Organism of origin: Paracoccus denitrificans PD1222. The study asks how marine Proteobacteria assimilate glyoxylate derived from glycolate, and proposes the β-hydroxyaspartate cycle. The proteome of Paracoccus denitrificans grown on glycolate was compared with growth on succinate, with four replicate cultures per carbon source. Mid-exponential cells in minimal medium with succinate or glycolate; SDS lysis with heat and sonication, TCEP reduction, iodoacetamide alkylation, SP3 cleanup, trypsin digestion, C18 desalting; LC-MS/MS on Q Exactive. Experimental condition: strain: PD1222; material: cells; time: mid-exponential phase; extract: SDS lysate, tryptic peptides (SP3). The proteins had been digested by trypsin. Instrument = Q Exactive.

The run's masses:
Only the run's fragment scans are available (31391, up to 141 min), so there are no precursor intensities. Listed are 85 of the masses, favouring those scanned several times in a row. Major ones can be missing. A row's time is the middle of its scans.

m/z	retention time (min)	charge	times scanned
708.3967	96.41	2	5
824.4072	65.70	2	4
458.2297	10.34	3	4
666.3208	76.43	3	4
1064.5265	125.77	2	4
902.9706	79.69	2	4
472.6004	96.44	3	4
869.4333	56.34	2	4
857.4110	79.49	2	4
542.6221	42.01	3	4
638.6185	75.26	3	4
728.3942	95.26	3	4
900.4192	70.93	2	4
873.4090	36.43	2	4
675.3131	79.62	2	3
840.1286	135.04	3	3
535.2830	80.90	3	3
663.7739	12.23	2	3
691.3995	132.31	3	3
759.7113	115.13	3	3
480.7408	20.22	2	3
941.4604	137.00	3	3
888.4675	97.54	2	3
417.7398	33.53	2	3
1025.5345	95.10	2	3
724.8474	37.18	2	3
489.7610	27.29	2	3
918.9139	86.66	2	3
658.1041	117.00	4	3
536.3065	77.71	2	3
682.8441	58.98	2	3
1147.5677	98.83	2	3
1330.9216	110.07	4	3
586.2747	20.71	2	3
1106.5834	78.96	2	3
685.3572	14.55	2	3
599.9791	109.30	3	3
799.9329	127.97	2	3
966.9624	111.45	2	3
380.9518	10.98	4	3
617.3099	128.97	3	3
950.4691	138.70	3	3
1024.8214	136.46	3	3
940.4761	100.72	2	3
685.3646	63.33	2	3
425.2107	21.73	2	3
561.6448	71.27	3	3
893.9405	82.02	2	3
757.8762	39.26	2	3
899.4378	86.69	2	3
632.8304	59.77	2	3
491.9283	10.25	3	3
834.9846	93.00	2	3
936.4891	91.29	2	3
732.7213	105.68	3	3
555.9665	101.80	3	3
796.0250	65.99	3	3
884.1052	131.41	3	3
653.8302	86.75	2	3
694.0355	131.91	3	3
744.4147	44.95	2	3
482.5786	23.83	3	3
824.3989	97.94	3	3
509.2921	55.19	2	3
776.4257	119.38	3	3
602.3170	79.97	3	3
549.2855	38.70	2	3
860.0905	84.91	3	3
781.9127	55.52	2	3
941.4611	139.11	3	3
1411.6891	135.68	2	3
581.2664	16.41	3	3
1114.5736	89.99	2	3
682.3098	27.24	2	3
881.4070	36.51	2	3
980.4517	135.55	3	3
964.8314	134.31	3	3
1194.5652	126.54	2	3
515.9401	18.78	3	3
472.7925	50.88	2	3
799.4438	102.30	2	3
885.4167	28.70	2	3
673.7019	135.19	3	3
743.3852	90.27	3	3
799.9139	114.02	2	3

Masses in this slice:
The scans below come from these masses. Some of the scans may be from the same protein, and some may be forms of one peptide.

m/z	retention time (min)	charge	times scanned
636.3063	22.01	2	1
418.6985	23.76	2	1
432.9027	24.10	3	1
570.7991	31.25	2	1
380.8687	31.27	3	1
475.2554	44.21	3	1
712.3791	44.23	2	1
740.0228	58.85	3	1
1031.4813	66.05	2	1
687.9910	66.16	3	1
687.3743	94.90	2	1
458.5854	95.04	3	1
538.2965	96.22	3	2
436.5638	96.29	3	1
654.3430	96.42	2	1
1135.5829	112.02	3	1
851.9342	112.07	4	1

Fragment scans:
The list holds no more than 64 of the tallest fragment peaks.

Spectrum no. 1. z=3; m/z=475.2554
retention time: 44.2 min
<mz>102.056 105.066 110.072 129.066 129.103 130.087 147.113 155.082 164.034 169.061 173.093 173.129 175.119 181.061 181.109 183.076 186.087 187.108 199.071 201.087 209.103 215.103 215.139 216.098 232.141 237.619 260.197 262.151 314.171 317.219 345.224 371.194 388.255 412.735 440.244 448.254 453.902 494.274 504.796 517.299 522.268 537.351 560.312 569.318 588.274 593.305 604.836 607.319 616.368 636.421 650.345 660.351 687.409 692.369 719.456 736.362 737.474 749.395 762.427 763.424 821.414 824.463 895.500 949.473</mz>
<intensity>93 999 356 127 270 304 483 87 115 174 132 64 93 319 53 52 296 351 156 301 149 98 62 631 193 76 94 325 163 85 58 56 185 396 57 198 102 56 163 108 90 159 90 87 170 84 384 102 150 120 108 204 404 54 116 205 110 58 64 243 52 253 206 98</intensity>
Peak assignments:
  147.113 y1
  260.197 y2
  317.219 y3
  388.255 y4
  517.299 y5
  616.368 y6
  687.409 y7
  824.463 y8
  412.735 y8 2+
  895.500 y9
  448.254 y9 2+
  504.796 y10 2+
  569.318 y11 2+
  604.836 y12 2+
  216.098 b2
  129.103 y1-H2O
  130.087 y1-NH3
  560.312 y11-H2O 2+
  660.351 y13-NH3 2+
  199.071 b2-NH3
  129.066 internal AG
  173.093 internal AE-CO
  181.109 internal AH-CO
  183.076 internal AE-H2O
  201.087 internal AE
  209.103 internal AH
  314.171 internal AEI
  371.194 internal AVEA
  102.056 Imm-E
  110.072 Imm-H
Ranking: {"SQAEIAHAVEAGIK": "99%"}

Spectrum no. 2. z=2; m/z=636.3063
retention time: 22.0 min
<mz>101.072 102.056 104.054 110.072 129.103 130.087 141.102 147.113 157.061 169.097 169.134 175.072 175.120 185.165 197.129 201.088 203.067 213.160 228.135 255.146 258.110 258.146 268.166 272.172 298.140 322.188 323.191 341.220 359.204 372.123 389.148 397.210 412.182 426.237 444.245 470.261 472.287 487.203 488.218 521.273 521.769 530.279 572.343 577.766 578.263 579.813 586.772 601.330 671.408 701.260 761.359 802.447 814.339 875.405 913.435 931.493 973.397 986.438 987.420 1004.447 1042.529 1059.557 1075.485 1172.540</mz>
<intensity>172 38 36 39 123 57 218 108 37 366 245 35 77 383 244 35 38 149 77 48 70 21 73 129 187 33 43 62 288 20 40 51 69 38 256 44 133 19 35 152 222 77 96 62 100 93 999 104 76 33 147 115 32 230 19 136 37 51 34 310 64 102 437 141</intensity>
Peak assignments:
  175.120 y1
  272.172 y2
  359.204 y3
  472.287 y4
  601.330 y5
  761.359 y6
  875.405 y7
  1004.447 y8
  1075.485 y9
  1172.540 y10
  586.772 y10 2+
  197.129 b2
  268.166 b3
  397.210 b4
  255.146 y2-NH3
  986.438 y8-H2O
  987.420 y8-NH3
  577.766 y10-H2O 2+
  578.263 y10-NH3 2+
  169.134 a2
  141.102 internal PA-CO
  169.097 internal PA
  201.088 internal AE
  298.140 internal PAE
  412.182 internal PAEN
  701.260 internal PAENC[+57.0215]E
  102.056 Imm-E
Ranking: {"VPAENC[+57.0215]EISPR": "99%"}
Likely also present: IVQEMVKPAEK/2 at m/z 636.36, with y1 147.113, b2 213.160, b3 341.220, y4 444.245, b4 470.261, y5 572.343, y6 671.408, y7 802.447, y8 931.493, y9 1059.557

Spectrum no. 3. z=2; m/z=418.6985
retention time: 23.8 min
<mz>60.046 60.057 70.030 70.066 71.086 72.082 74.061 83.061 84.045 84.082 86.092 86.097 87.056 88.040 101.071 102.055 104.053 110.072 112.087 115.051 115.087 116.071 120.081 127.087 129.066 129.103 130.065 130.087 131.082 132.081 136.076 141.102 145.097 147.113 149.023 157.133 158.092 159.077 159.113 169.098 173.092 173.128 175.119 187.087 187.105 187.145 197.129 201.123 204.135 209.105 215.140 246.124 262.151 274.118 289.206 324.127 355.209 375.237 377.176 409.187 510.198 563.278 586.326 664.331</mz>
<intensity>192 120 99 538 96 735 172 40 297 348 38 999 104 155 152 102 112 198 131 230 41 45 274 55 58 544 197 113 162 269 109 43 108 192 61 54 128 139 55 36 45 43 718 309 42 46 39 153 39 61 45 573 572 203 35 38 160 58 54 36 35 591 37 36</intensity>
Peak assignments:
  175.119 y1
  262.151 y2
  377.176 y3
  563.278 y5
  274.118 b2
  158.092 y1-NH3
  60.046 a1
  246.124 a2
  72.082 Imm-V
  88.040 Imm-D
  112.087 Imm-R-NH3
Ranking: {"SWSVDSR": "90%"}

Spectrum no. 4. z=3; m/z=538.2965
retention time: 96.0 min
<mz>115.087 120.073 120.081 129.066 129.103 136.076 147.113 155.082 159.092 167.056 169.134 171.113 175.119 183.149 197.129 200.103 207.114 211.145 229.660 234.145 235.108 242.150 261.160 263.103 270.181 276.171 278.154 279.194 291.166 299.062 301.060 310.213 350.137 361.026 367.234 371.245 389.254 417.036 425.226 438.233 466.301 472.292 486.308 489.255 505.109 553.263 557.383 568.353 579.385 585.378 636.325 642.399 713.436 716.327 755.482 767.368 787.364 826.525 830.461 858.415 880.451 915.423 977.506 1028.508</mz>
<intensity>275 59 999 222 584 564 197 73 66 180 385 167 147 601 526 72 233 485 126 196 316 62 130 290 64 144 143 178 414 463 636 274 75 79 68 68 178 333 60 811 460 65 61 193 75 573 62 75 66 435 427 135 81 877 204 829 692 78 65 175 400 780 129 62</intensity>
Peak assignments:
  147.113 y1
  234.145 y2
  291.166 y3
  438.233 y4
  553.263 y5
  716.327 y6
  787.364 y7
  915.423 y9
  1028.508 y10
  276.171 b2
  389.254 b3
  486.308 b4
  585.378 b5
  755.482 b7
  826.525 b8
  129.103 y1-H2O
  371.245 b3-H2O
  568.353 b5-NH3
  557.383 a5
  129.066 internal GA
  171.113 internal LG
  183.149 internal LP-CO
  200.103 internal GAA
  207.114 internal AY-CO
  211.145 internal LP
  235.108 internal AY
  242.150 internal LGA
  263.103 internal DF
  270.181 internal VLG
  350.137 internal AYD
  367.234 internal PVLG
  120.081 Imm-F
  136.076 Imm-Y
Ranking: {"FKLPVLGAAYDFGSK": "99%"}
Likely also present: VPIMGWFAR/2 at m/z 538.79, with y1 175.119, b2 197.129, b3 310.213, y5 636.325, y6 767.368, y7 880.451, y8 977.506

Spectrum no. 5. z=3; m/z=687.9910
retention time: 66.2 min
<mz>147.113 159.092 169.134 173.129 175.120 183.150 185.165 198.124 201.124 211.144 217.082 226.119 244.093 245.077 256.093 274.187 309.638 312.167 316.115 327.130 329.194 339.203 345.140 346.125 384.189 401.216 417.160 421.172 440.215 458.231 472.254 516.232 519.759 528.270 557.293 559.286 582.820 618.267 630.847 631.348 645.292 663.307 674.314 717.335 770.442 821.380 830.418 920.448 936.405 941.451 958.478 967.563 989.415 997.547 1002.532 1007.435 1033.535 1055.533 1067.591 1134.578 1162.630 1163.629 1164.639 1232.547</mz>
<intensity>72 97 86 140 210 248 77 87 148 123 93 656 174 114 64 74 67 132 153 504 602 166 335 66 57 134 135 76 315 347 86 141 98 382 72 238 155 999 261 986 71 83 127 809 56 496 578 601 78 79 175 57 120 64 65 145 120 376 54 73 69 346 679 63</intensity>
Peak assignments:
  175.120 y1
  329.194 y3
  618.267 y5
  309.638 y5 2+
  717.335 y6
  830.418 y7
  958.478 y8
  1055.533 y9
  528.270 y9 2+
  201.124 b2
  516.232 b5
  663.307 b6
  936.405 b9
  1007.435 b10
  1232.547 b12
  312.167 y3-NH3
  941.451 y8-NH3
  519.759 y9-NH3 2+
  645.292 b6-H2O
  989.415 b10-H2O
  173.129 a2
  198.124 internal PQ-CO
  217.082 internal TD
  226.119 internal PQ
  245.077 internal DE
  316.115 internal DEA
  339.203 internal PQL
  345.140 internal GTDA
  346.125 internal TDE
  417.160 internal TDEA
  421.172 internal FGTD
Ranking: {"VTDEAFGTDAPQLVC[+57.0215]EPGR": "99%"}

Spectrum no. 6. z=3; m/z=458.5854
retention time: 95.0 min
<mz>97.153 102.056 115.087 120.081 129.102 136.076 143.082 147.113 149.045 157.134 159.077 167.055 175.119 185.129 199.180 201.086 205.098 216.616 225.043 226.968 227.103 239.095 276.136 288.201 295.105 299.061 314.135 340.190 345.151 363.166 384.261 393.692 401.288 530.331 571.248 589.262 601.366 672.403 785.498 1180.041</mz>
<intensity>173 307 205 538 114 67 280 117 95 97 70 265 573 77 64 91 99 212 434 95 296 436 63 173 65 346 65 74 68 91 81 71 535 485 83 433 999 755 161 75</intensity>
Peak assignments:
  175.119 y1
  288.201 y2
  401.288 y3
  530.331 y4
  601.366 y5
  672.403 y6
  785.498 y7
  205.098 b2
  276.136 b3
  363.166 b4
  589.262 b6
  384.261 y3-NH3
  345.151 b4-H2O
  571.248 b6-H2O
  115.087 internal AA-CO
  143.082 internal AA
  157.134 internal LA-CO
  159.077 internal AS
  185.129 internal LA
  201.086 internal AE
  227.103 internal PE
  314.135 internal SPE
  340.190 internal PEL
  102.056 Imm-E
  120.081 Imm-F
Ranking: {"FGASPELAAELLR": "99%"}

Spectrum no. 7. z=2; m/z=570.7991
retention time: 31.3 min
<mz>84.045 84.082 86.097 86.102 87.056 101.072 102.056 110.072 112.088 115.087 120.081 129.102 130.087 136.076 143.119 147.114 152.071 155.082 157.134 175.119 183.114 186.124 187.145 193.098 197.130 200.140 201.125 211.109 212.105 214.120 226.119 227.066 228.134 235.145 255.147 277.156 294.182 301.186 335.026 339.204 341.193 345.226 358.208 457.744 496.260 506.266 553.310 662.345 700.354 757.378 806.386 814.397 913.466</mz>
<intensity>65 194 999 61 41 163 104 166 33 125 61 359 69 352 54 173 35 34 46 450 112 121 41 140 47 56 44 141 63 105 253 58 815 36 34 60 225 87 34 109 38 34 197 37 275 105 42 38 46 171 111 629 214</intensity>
Peak assignments:
  175.119 y1
  496.260 y4
  700.354 y6
  757.378 y7
  814.397 y8
  913.466 y9
  228.134 b2
  211.109 b2-NH3
  200.140 a2
  186.124 internal NV-CO
  214.120 internal NV
  86.097 Imm-L/I
  87.056 Imm-N
  110.072 Imm-H
  112.088 Imm-R-NH3
  120.081 Imm-F
Ranking: {"LNVGGGFPSHR": "99%"}

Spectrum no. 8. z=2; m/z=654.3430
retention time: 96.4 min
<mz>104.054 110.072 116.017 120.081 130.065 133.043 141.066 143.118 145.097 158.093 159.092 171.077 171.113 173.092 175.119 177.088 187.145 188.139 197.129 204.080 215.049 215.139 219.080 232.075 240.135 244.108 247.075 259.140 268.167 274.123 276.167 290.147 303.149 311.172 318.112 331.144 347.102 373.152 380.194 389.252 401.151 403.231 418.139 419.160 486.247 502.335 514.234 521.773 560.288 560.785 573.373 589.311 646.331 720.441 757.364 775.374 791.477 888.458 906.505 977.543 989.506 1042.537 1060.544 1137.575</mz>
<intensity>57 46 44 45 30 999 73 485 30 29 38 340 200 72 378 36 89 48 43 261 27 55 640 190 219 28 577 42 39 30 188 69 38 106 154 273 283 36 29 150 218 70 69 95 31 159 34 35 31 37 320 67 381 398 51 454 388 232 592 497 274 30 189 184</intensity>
Peak assignments:
  175.119 y1
  276.167 y2
  389.252 y3
  502.335 y4
  573.373 y5
  720.441 y6
  791.477 y7
  906.505 y8
  977.543 y9
  1137.575 y10
  171.113 b2
  331.144 b3
  158.093 y1-NH3
  259.140 y2-NH3
  560.288 y10-H2O 2+
  143.118 a2
  303.149 a3
  347.102 internal C[+57.0215]AD
  418.139 internal C[+57.0215]ADA
  120.081 Imm-F
  133.043 Imm-C(cam)
  560.785 y10-H2O 2+ 13C
Ranking: {"GLC[+57.0215]ADAFALITR": "99%"}
Likely also present: DMATIEGWLDR/2 at m/z 653.81, with b2 247.075, y2 290.147, b3 318.112, y3 403.231, b4 419.160, y4 589.311, y5 646.331, y6 775.374, y7 888.458, y8 989.506, y9 1060.544

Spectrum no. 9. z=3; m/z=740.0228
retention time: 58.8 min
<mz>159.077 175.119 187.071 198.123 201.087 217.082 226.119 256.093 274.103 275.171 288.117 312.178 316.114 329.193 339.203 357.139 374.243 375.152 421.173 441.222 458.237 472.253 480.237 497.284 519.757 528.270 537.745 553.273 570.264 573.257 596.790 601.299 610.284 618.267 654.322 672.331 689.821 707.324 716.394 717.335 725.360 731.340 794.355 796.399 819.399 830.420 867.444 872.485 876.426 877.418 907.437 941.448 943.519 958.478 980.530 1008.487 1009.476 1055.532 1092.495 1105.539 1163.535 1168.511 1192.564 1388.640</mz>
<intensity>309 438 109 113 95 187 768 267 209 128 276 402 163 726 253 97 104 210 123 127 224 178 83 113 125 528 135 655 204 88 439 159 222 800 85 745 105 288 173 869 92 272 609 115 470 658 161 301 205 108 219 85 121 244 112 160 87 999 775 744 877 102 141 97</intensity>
Against scan 5, this peptide measures about 156.10 Da heavier. The peaks in common include that scan's y1, y3, y5, y6, y7, y8, y9 and y9 2+. Moved by the same mass: that scan's b5 to 672.331 (b6 here), b6 to 819.399 (b7 here), b9 to 1092.495 (b10 here), b10 to 1163.535 (b11 here), b12 to 1388.640 (b13 here).
Peak assignments:
  175.119 y1
  329.193 y3
  458.237 y4
  618.267 y5
  717.335 y6
  830.420 y7
  958.478 y8
  1055.532 y9
  528.270 y9 2+
  472.253 b4
  601.299 b5
  672.331 b6
  819.399 b7
  876.426 b8
  1092.495 b10
  1163.535 b11
  1388.640 b13
  941.448 y8-NH3
  519.757 y9-NH3 2+
  654.322 b6-H2O
  480.237 b9-H2O 2+
  537.745 b10-H2O 2+
  159.077 internal GT
  187.071 internal DA
  198.123 internal PQ-CO
  201.087 internal EA
  217.082 internal TD
  226.119 internal PQ
  256.093 internal GTD-H2O
  274.103 internal GTD
  288.117 internal TDA
  316.114 internal DEA
  339.203 internal PQL
  421.173 internal FGTD
Ranking: {"RVTDEAFGTDAPQLVC[+57.0215]EPGR": "99%"}

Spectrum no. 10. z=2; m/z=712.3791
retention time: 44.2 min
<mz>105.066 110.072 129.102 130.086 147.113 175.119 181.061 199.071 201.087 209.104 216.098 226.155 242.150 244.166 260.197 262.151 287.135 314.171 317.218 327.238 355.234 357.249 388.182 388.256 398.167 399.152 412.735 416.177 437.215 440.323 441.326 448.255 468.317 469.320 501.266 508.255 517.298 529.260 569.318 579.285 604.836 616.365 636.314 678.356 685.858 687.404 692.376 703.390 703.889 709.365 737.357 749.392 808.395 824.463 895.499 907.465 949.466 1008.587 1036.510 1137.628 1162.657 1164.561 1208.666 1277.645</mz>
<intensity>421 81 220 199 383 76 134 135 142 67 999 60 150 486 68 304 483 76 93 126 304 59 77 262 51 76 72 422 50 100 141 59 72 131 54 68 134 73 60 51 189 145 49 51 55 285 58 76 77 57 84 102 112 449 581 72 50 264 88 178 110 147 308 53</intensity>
Same neutral mass as scan 1, at another charge and at about the same time. The peaks in common include that scan's y6, y7, y8, y8 2+, y9, y9 2+, y11 2+ and y12 2+.
Peak assignments:
  147.113 y1
  260.197 y2
  317.218 y3
  388.256 y4
  517.298 y5
  616.365 y6
  687.404 y7
  824.463 y8
  412.735 y8 2+
  895.499 y9
  448.255 y9 2+
  1008.587 y10
  1137.628 y11
  569.318 y11 2+
  1208.666 y12
  604.836 y12 2+
  216.098 b2
  287.135 b3
  416.177 b4
  529.260 b5
  737.357 b7
  808.395 b8
  907.465 b9
  1036.510 b10
  1164.561 b12
  1277.645 b13
  129.102 y1-H2O
  130.086 y1-NH3
  199.071 b2-NH3
  398.167 b4-H2O
  399.152 b4-NH3
  388.182 a4
  501.266 a5
  709.365 a7
  201.087 internal AE
  209.104 internal AH
  242.150 internal AGI
  314.171 internal AEI
  437.215 internal HAVE
  110.072 Imm-H
Ranking: {"SQAEIAHAVEAGIK": "99%"}

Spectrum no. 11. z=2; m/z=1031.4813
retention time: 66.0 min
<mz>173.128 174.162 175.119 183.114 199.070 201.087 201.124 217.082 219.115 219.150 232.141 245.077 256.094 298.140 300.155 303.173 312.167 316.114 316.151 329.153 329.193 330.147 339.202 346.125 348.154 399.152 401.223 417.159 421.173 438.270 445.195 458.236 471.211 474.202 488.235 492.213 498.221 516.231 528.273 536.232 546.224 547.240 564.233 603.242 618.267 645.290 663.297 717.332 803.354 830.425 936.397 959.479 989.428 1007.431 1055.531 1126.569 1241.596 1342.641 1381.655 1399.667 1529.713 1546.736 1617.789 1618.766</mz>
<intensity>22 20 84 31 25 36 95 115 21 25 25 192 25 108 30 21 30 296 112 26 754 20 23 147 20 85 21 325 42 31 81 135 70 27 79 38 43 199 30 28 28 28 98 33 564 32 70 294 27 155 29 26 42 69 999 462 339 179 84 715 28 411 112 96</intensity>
The same neutral mass as scan 5, at another charge and at about the same time. Recurring here: that scan's b10, y1, y3, y5, y6, y7, y9 and y9 2+.
Peak assignments:
  175.119 y1
  232.141 y2
  329.193 y3
  458.236 y4
  618.267 y5
  717.332 y6
  830.425 y7
  1055.531 y9
  528.273 y9 2+
  1126.569 y10
  1241.596 y11
  1342.641 y12
  1399.667 y13
  1546.736 y14
  201.124 b2
  316.151 b3
  445.195 b4
  516.231 b5
  663.297 b6
  936.397 b9
  1007.431 b10
  312.167 y3-NH3
  1381.655 y13-H2O
  1529.713 y14-NH3
  183.114 b2-H2O
  298.140 b3-H2O
  498.221 b5-H2O
  645.290 b6-H2O
  803.354 b8-H2O
  989.428 b10-H2O
  173.128 a2
  488.235 a5
  199.070 internal TD-H2O
  201.087 internal EA
  217.082 internal TD
  219.115 internal AF
  245.077 internal DE
  316.114 internal DEA
  330.147 internal EAF-H2O
  339.202 internal PQL
  346.125 internal TDE
  348.154 internal EAF
  417.159 internal TDEA
  421.173 internal FGTD
  438.270 internal PQLV
Ranking: {"VTDEAFGTDAPQLVC[+57.0215]EPGR": "99%"}

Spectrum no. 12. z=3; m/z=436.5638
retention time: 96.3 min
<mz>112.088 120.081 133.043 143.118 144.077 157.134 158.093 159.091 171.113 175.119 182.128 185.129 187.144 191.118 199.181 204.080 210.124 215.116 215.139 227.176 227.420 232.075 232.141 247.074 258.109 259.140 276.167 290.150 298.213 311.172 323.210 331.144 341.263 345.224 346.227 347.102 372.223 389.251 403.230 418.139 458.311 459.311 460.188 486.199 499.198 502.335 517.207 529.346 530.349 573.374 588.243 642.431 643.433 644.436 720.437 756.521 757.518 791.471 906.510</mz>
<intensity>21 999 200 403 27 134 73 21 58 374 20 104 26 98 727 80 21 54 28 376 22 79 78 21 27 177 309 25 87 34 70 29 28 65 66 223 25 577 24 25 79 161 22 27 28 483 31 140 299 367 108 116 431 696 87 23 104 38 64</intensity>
The same neutral mass as scan 8, at another charge and at about the same time. Shared peaks include that scan's y1, y2, y3, y4, y5, y6, y7 and y8.
Peak assignments:
  175.119 y1
  276.167 y2
  389.251 y3
  502.335 y4
  573.374 y5
  720.437 y6
  791.471 y7
  906.510 y8
  171.113 b2
  331.144 b3
  517.207 b5
  588.243 b6
  158.093 y1-NH3
  259.140 y2-NH3
  372.223 y3-NH3
  499.198 b5-H2O
  143.118 a2
  157.134 internal AL-CO
  185.129 internal AL
  187.144 internal IT-CO
  199.181 internal LI-CO
  204.080 internal C[+57.0215]A-CO
  215.139 internal IT
  227.176 internal LI
  232.075 internal C[+57.0215]A
  258.109 internal ADA
  290.150 internal AFA
  298.213 internal ALI
  347.102 internal C[+57.0215]AD
  418.139 internal C[+57.0215]ADA
  460.188 internal LC[+57.0215]AD
  112.088 Imm-R-NH3
  120.081 Imm-F
  133.043 Imm-C(cam)
Ranking: {"GLC[+57.0215]ADAFALITR": "99%"}

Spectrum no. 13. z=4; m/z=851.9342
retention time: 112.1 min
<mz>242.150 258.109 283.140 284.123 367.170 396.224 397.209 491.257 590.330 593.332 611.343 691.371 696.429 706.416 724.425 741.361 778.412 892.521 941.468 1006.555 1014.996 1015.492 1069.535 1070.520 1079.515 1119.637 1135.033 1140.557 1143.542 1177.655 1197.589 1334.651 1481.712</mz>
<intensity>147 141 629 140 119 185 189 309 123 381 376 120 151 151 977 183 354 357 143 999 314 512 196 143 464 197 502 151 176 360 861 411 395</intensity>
Peak assignments:
  491.257 y4
  590.330 y5
  691.371 y6
  778.412 y7
  941.468 y8
  1069.535 y10
  1140.557 y11
  1197.589 y12
  1334.651 y13
  1481.712 y14
  741.361 y14 2+
  1014.996 y19 2+
  1079.515 y20 2+
  1143.542 y21 2+
  397.209 b4
  611.343 b6
  724.425 b7
  892.521 b9
  1006.555 b10
  1119.637 b11
  1070.520 y20-H2O 2+
  1135.033 y21-NH3 2+
  593.332 b6-H2O
  706.416 b7-H2O
  696.429 a7
  242.150 internal IQ
  258.109 internal QE
  283.140 internal PAN
  284.123 internal PGE
  396.224 internal LPAN
  1015.492 y19 2+ 13C
Ranking: {"LPGELTLPANIQEGDYVIFHGAGAYSTVTNTR": "98%"}

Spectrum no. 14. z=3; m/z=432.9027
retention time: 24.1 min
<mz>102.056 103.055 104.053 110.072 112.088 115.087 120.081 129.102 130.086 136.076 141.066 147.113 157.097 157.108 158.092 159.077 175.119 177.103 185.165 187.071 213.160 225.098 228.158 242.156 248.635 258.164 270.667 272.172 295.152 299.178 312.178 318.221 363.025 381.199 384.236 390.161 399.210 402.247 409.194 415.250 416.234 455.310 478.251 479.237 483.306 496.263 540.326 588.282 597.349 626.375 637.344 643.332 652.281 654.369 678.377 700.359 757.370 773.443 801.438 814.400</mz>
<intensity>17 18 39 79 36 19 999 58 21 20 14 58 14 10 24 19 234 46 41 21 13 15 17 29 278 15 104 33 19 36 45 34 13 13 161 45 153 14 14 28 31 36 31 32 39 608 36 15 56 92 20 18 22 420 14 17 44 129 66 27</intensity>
Relative to scan 7, the neutral mass is about 156.10 Da heavier. The peaks in common include that scan's y1, y4, y6, y7 and y8. Moved by the same mass: scan 7's b2 to 384.236 (b3 here).
Peak assignments:
  175.119 y1
  312.178 y2
  399.210 y3
  496.263 y4
  248.635 y4 2+
  643.332 y5
  700.359 y6
  757.370 y7
  814.400 y8
  384.236 b3
  483.306 b4
  242.156 b4 2+
  540.326 b5
  270.667 b5 2+
  597.349 b6
  299.178 b6 2+
  654.369 b7
  801.438 b8
  157.108 y1-H2O
  158.092 y1-NH3
  295.152 y2-NH3
  381.199 y3-H2O
  478.251 y4-H2O
  479.237 y4-NH3
  637.344 b7-NH3
  455.310 a4
  626.375 a7
  773.443 a8
  129.102 internal VG-CO
  157.097 internal VG
  225.098 internal SH
  110.072 Imm-H
  112.088 Imm-R-NH3
  120.081 Imm-F
Ranking: {"RLNVGGGFPSHR": "99%"}

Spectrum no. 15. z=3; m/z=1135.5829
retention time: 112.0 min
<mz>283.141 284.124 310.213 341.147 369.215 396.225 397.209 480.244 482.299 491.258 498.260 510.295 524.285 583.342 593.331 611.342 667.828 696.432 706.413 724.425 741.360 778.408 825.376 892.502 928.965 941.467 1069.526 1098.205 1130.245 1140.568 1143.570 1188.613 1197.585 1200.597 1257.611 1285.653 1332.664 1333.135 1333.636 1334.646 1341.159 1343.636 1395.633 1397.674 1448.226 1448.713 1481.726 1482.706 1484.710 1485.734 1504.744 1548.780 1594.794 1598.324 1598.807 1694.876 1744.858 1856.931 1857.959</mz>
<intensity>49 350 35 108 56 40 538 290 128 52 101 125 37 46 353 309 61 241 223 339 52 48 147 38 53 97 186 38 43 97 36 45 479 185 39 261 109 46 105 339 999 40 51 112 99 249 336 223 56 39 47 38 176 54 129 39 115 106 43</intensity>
Same neutral mass as scan 13, at another charge and at about the same time. The peaks in common include that scan's y7, y8, y10, y11, y12, y13, y14 and y14 2+.
Peak assignments:
  491.258 y4
  778.408 y7
  941.467 y8
  1069.526 y10
  1140.568 y11
  1197.585 y12
  1334.646 y13
  667.828 y13 2+
  1481.726 y14
  741.360 y14 2+
  1594.794 y15
  1856.931 y17
  928.965 y17 2+
  1341.159 y25 2+
  1397.674 y26 2+
  1448.226 y27 2+
  1504.744 y28 2+
  397.209 b4
  510.295 b5
  611.342 b6
  724.425 b7
  892.502 b9
  1548.780 b15
  1332.664 y25-NH3 2+
  593.331 b6-H2O
  706.413 b7-H2O
  1188.613 b23-NH3 2+
  1448.713 b28-H2O 2+
  369.215 a4
  482.299 a5
  583.342 a6
  696.432 a7
  283.141 internal PAN
  284.124 internal PGE
  396.225 internal LPAN
  498.260 internal PGELT
  524.285 internal PANIQ
Ranking: {"LPGELTLPANIQEGDYVIFHGAGAYSTVTNTR": "90%"}

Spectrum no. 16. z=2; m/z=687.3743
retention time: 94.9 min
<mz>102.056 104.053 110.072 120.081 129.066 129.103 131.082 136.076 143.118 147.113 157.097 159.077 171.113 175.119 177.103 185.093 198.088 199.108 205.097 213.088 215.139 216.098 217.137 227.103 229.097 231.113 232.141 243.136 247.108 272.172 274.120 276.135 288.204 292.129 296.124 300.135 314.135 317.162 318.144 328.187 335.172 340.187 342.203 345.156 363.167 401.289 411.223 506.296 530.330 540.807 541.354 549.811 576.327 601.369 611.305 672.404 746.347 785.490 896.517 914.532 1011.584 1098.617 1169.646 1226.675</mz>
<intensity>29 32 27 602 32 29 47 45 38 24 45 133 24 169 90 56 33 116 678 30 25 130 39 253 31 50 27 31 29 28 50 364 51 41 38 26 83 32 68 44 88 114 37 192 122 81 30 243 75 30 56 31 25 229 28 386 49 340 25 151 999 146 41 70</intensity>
The same neutral mass as scan 6, at another charge and at about the same time. Recurring here: that scan's b4, y1, y2, y3, y4, y5, y6 and y7.
Peak assignments:
  175.119 y1
  288.204 y2
  401.289 y3
  530.330 y4
  601.369 y5
  672.404 y6
  785.490 y7
  914.532 y8
  1011.584 y9
  506.296 y9 2+
  1098.617 y10
  549.811 y10 2+
  1169.646 y11
  1226.675 y12
  205.097 b2
  276.135 b3
  363.167 b4
  896.517 y8-H2O
  540.807 y10-H2O 2+
  576.327 y11-H2O 2+
  345.156 b4-H2O
  177.103 a2
  335.172 a4
  129.066 internal GA
  131.082 internal AS-CO
  157.097 internal SP-CO
  159.077 internal AS
  185.093 internal SP
  198.088 internal GAS-H2O
  199.108 internal PE-CO
  215.139 internal EL-CO
  216.098 internal GAS
  227.103 internal PE
  243.136 internal EL
  296.124 internal SPE-H2O
  314.135 internal SPE
  340.187 internal PEL
  411.223 internal PELA
  611.305 internal PELAAE
  102.056 Imm-E
  120.081 Imm-F
Ranking: {"FGASPELAAELLR": "99%"}

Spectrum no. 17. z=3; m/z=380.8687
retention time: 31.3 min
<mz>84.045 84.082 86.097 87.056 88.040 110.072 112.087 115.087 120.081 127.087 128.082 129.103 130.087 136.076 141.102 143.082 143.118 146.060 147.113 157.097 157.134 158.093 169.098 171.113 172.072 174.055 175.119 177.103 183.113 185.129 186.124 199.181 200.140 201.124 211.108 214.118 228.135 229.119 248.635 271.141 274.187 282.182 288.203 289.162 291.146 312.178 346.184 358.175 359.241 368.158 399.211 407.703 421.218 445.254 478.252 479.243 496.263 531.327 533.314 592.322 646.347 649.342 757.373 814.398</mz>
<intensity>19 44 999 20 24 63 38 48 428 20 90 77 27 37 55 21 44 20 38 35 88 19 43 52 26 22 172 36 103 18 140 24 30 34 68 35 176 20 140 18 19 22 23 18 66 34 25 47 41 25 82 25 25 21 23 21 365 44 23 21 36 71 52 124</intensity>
The same neutral mass as scan 7, at another charge and at about the same time. Shared peaks include scan 7's b2, y1, y4, y7 and y8.
Peak assignments:
  175.119 y1
  312.178 y2
  399.211 y3
  496.263 y4
  248.635 y4 2+
  757.373 y7
  814.398 y8
  407.703 y8 2+
  228.135 b2
  158.093 y1-NH3
  478.252 y4-H2O
  211.108 b2-NH3
  200.140 a2
  129.103 internal VG-CO
  157.097 internal VG
  172.072 internal GGG
  186.124 internal NV-CO
  214.118 internal NV
  271.141 internal NVG
  86.097 Imm-L/I
  87.056 Imm-N
  110.072 Imm-H
  112.087 Imm-R-NH3
  120.081 Imm-F
Ranking: {"LNVGGGFPSHR": "99%"}

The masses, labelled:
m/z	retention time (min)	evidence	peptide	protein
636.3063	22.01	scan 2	VPAENC[+57.0215]EISPR	ornithine decarboxylase (A1B4G8)
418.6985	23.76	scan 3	SWSVDSR	ornithine decarboxylase (A1B4G8)
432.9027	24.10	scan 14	RLNVGGGFPSHR	ornithine decarboxylase (A1B4G8)
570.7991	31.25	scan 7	LNVGGGFPSHR	ornithine decarboxylase (A1B4G8)
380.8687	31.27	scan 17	LNVGGGFPSHR	ornithine decarboxylase (A1B4G8)
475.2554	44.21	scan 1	SQAEIAHAVEAGIK	ornithine decarboxylase (A1B4G8)
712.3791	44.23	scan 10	SQAEIAHAVEAGIK	ornithine decarboxylase (A1B4G8)
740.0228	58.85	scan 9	RVTDEAFGTDAPQLVC[+57.0215]EPGR	ornithine decarboxylase (A1B4G8)
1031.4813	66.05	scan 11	VTDEAFGTDAPQLVC[+57.0215]EPGR	ornithine decarboxylase (A1B4G8)
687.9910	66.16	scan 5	VTDEAFGTDAPQLVC[+57.0215]EPGR	ornithine decarboxylase (A1B4G8)
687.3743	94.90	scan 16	FGASPELAAELLR	ornithine decarboxylase (A1B4G8)
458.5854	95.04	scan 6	FGASPELAAELLR	ornithine decarboxylase (A1B4G8)
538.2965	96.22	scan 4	FKLPVLGAAYDFGSK	ornithine decarboxylase (A1B4G8)
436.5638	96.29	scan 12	GLC[+57.0215]ADAFALITR	ornithine decarboxylase (A1B4G8)
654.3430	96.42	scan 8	GLC[+57.0215]ADAFALITR	ornithine decarboxylase (A1B4G8)
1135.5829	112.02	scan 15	LPGELTLPANIQEGDYVIFHGAGAYSTVTNTR	ornithine decarboxylase (A1B4G8)
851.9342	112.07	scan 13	LPGELTLPANIQEGDYVIFHGAGAYSTVTNTR	ornithine decarboxylase (A1B4G8)

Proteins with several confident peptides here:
- Scans 1, 2, 3, 4, 5, 6, 7, 8, 9, 10, 11, 12, 13, 14, 15, 16 and 17: 11 peptides of ornithine decarboxylase (Pden_2321, A1B4G8). These scans cover residues 106-126, 136-174, 219-230, 247-278 and 340-371 of its 387 residues.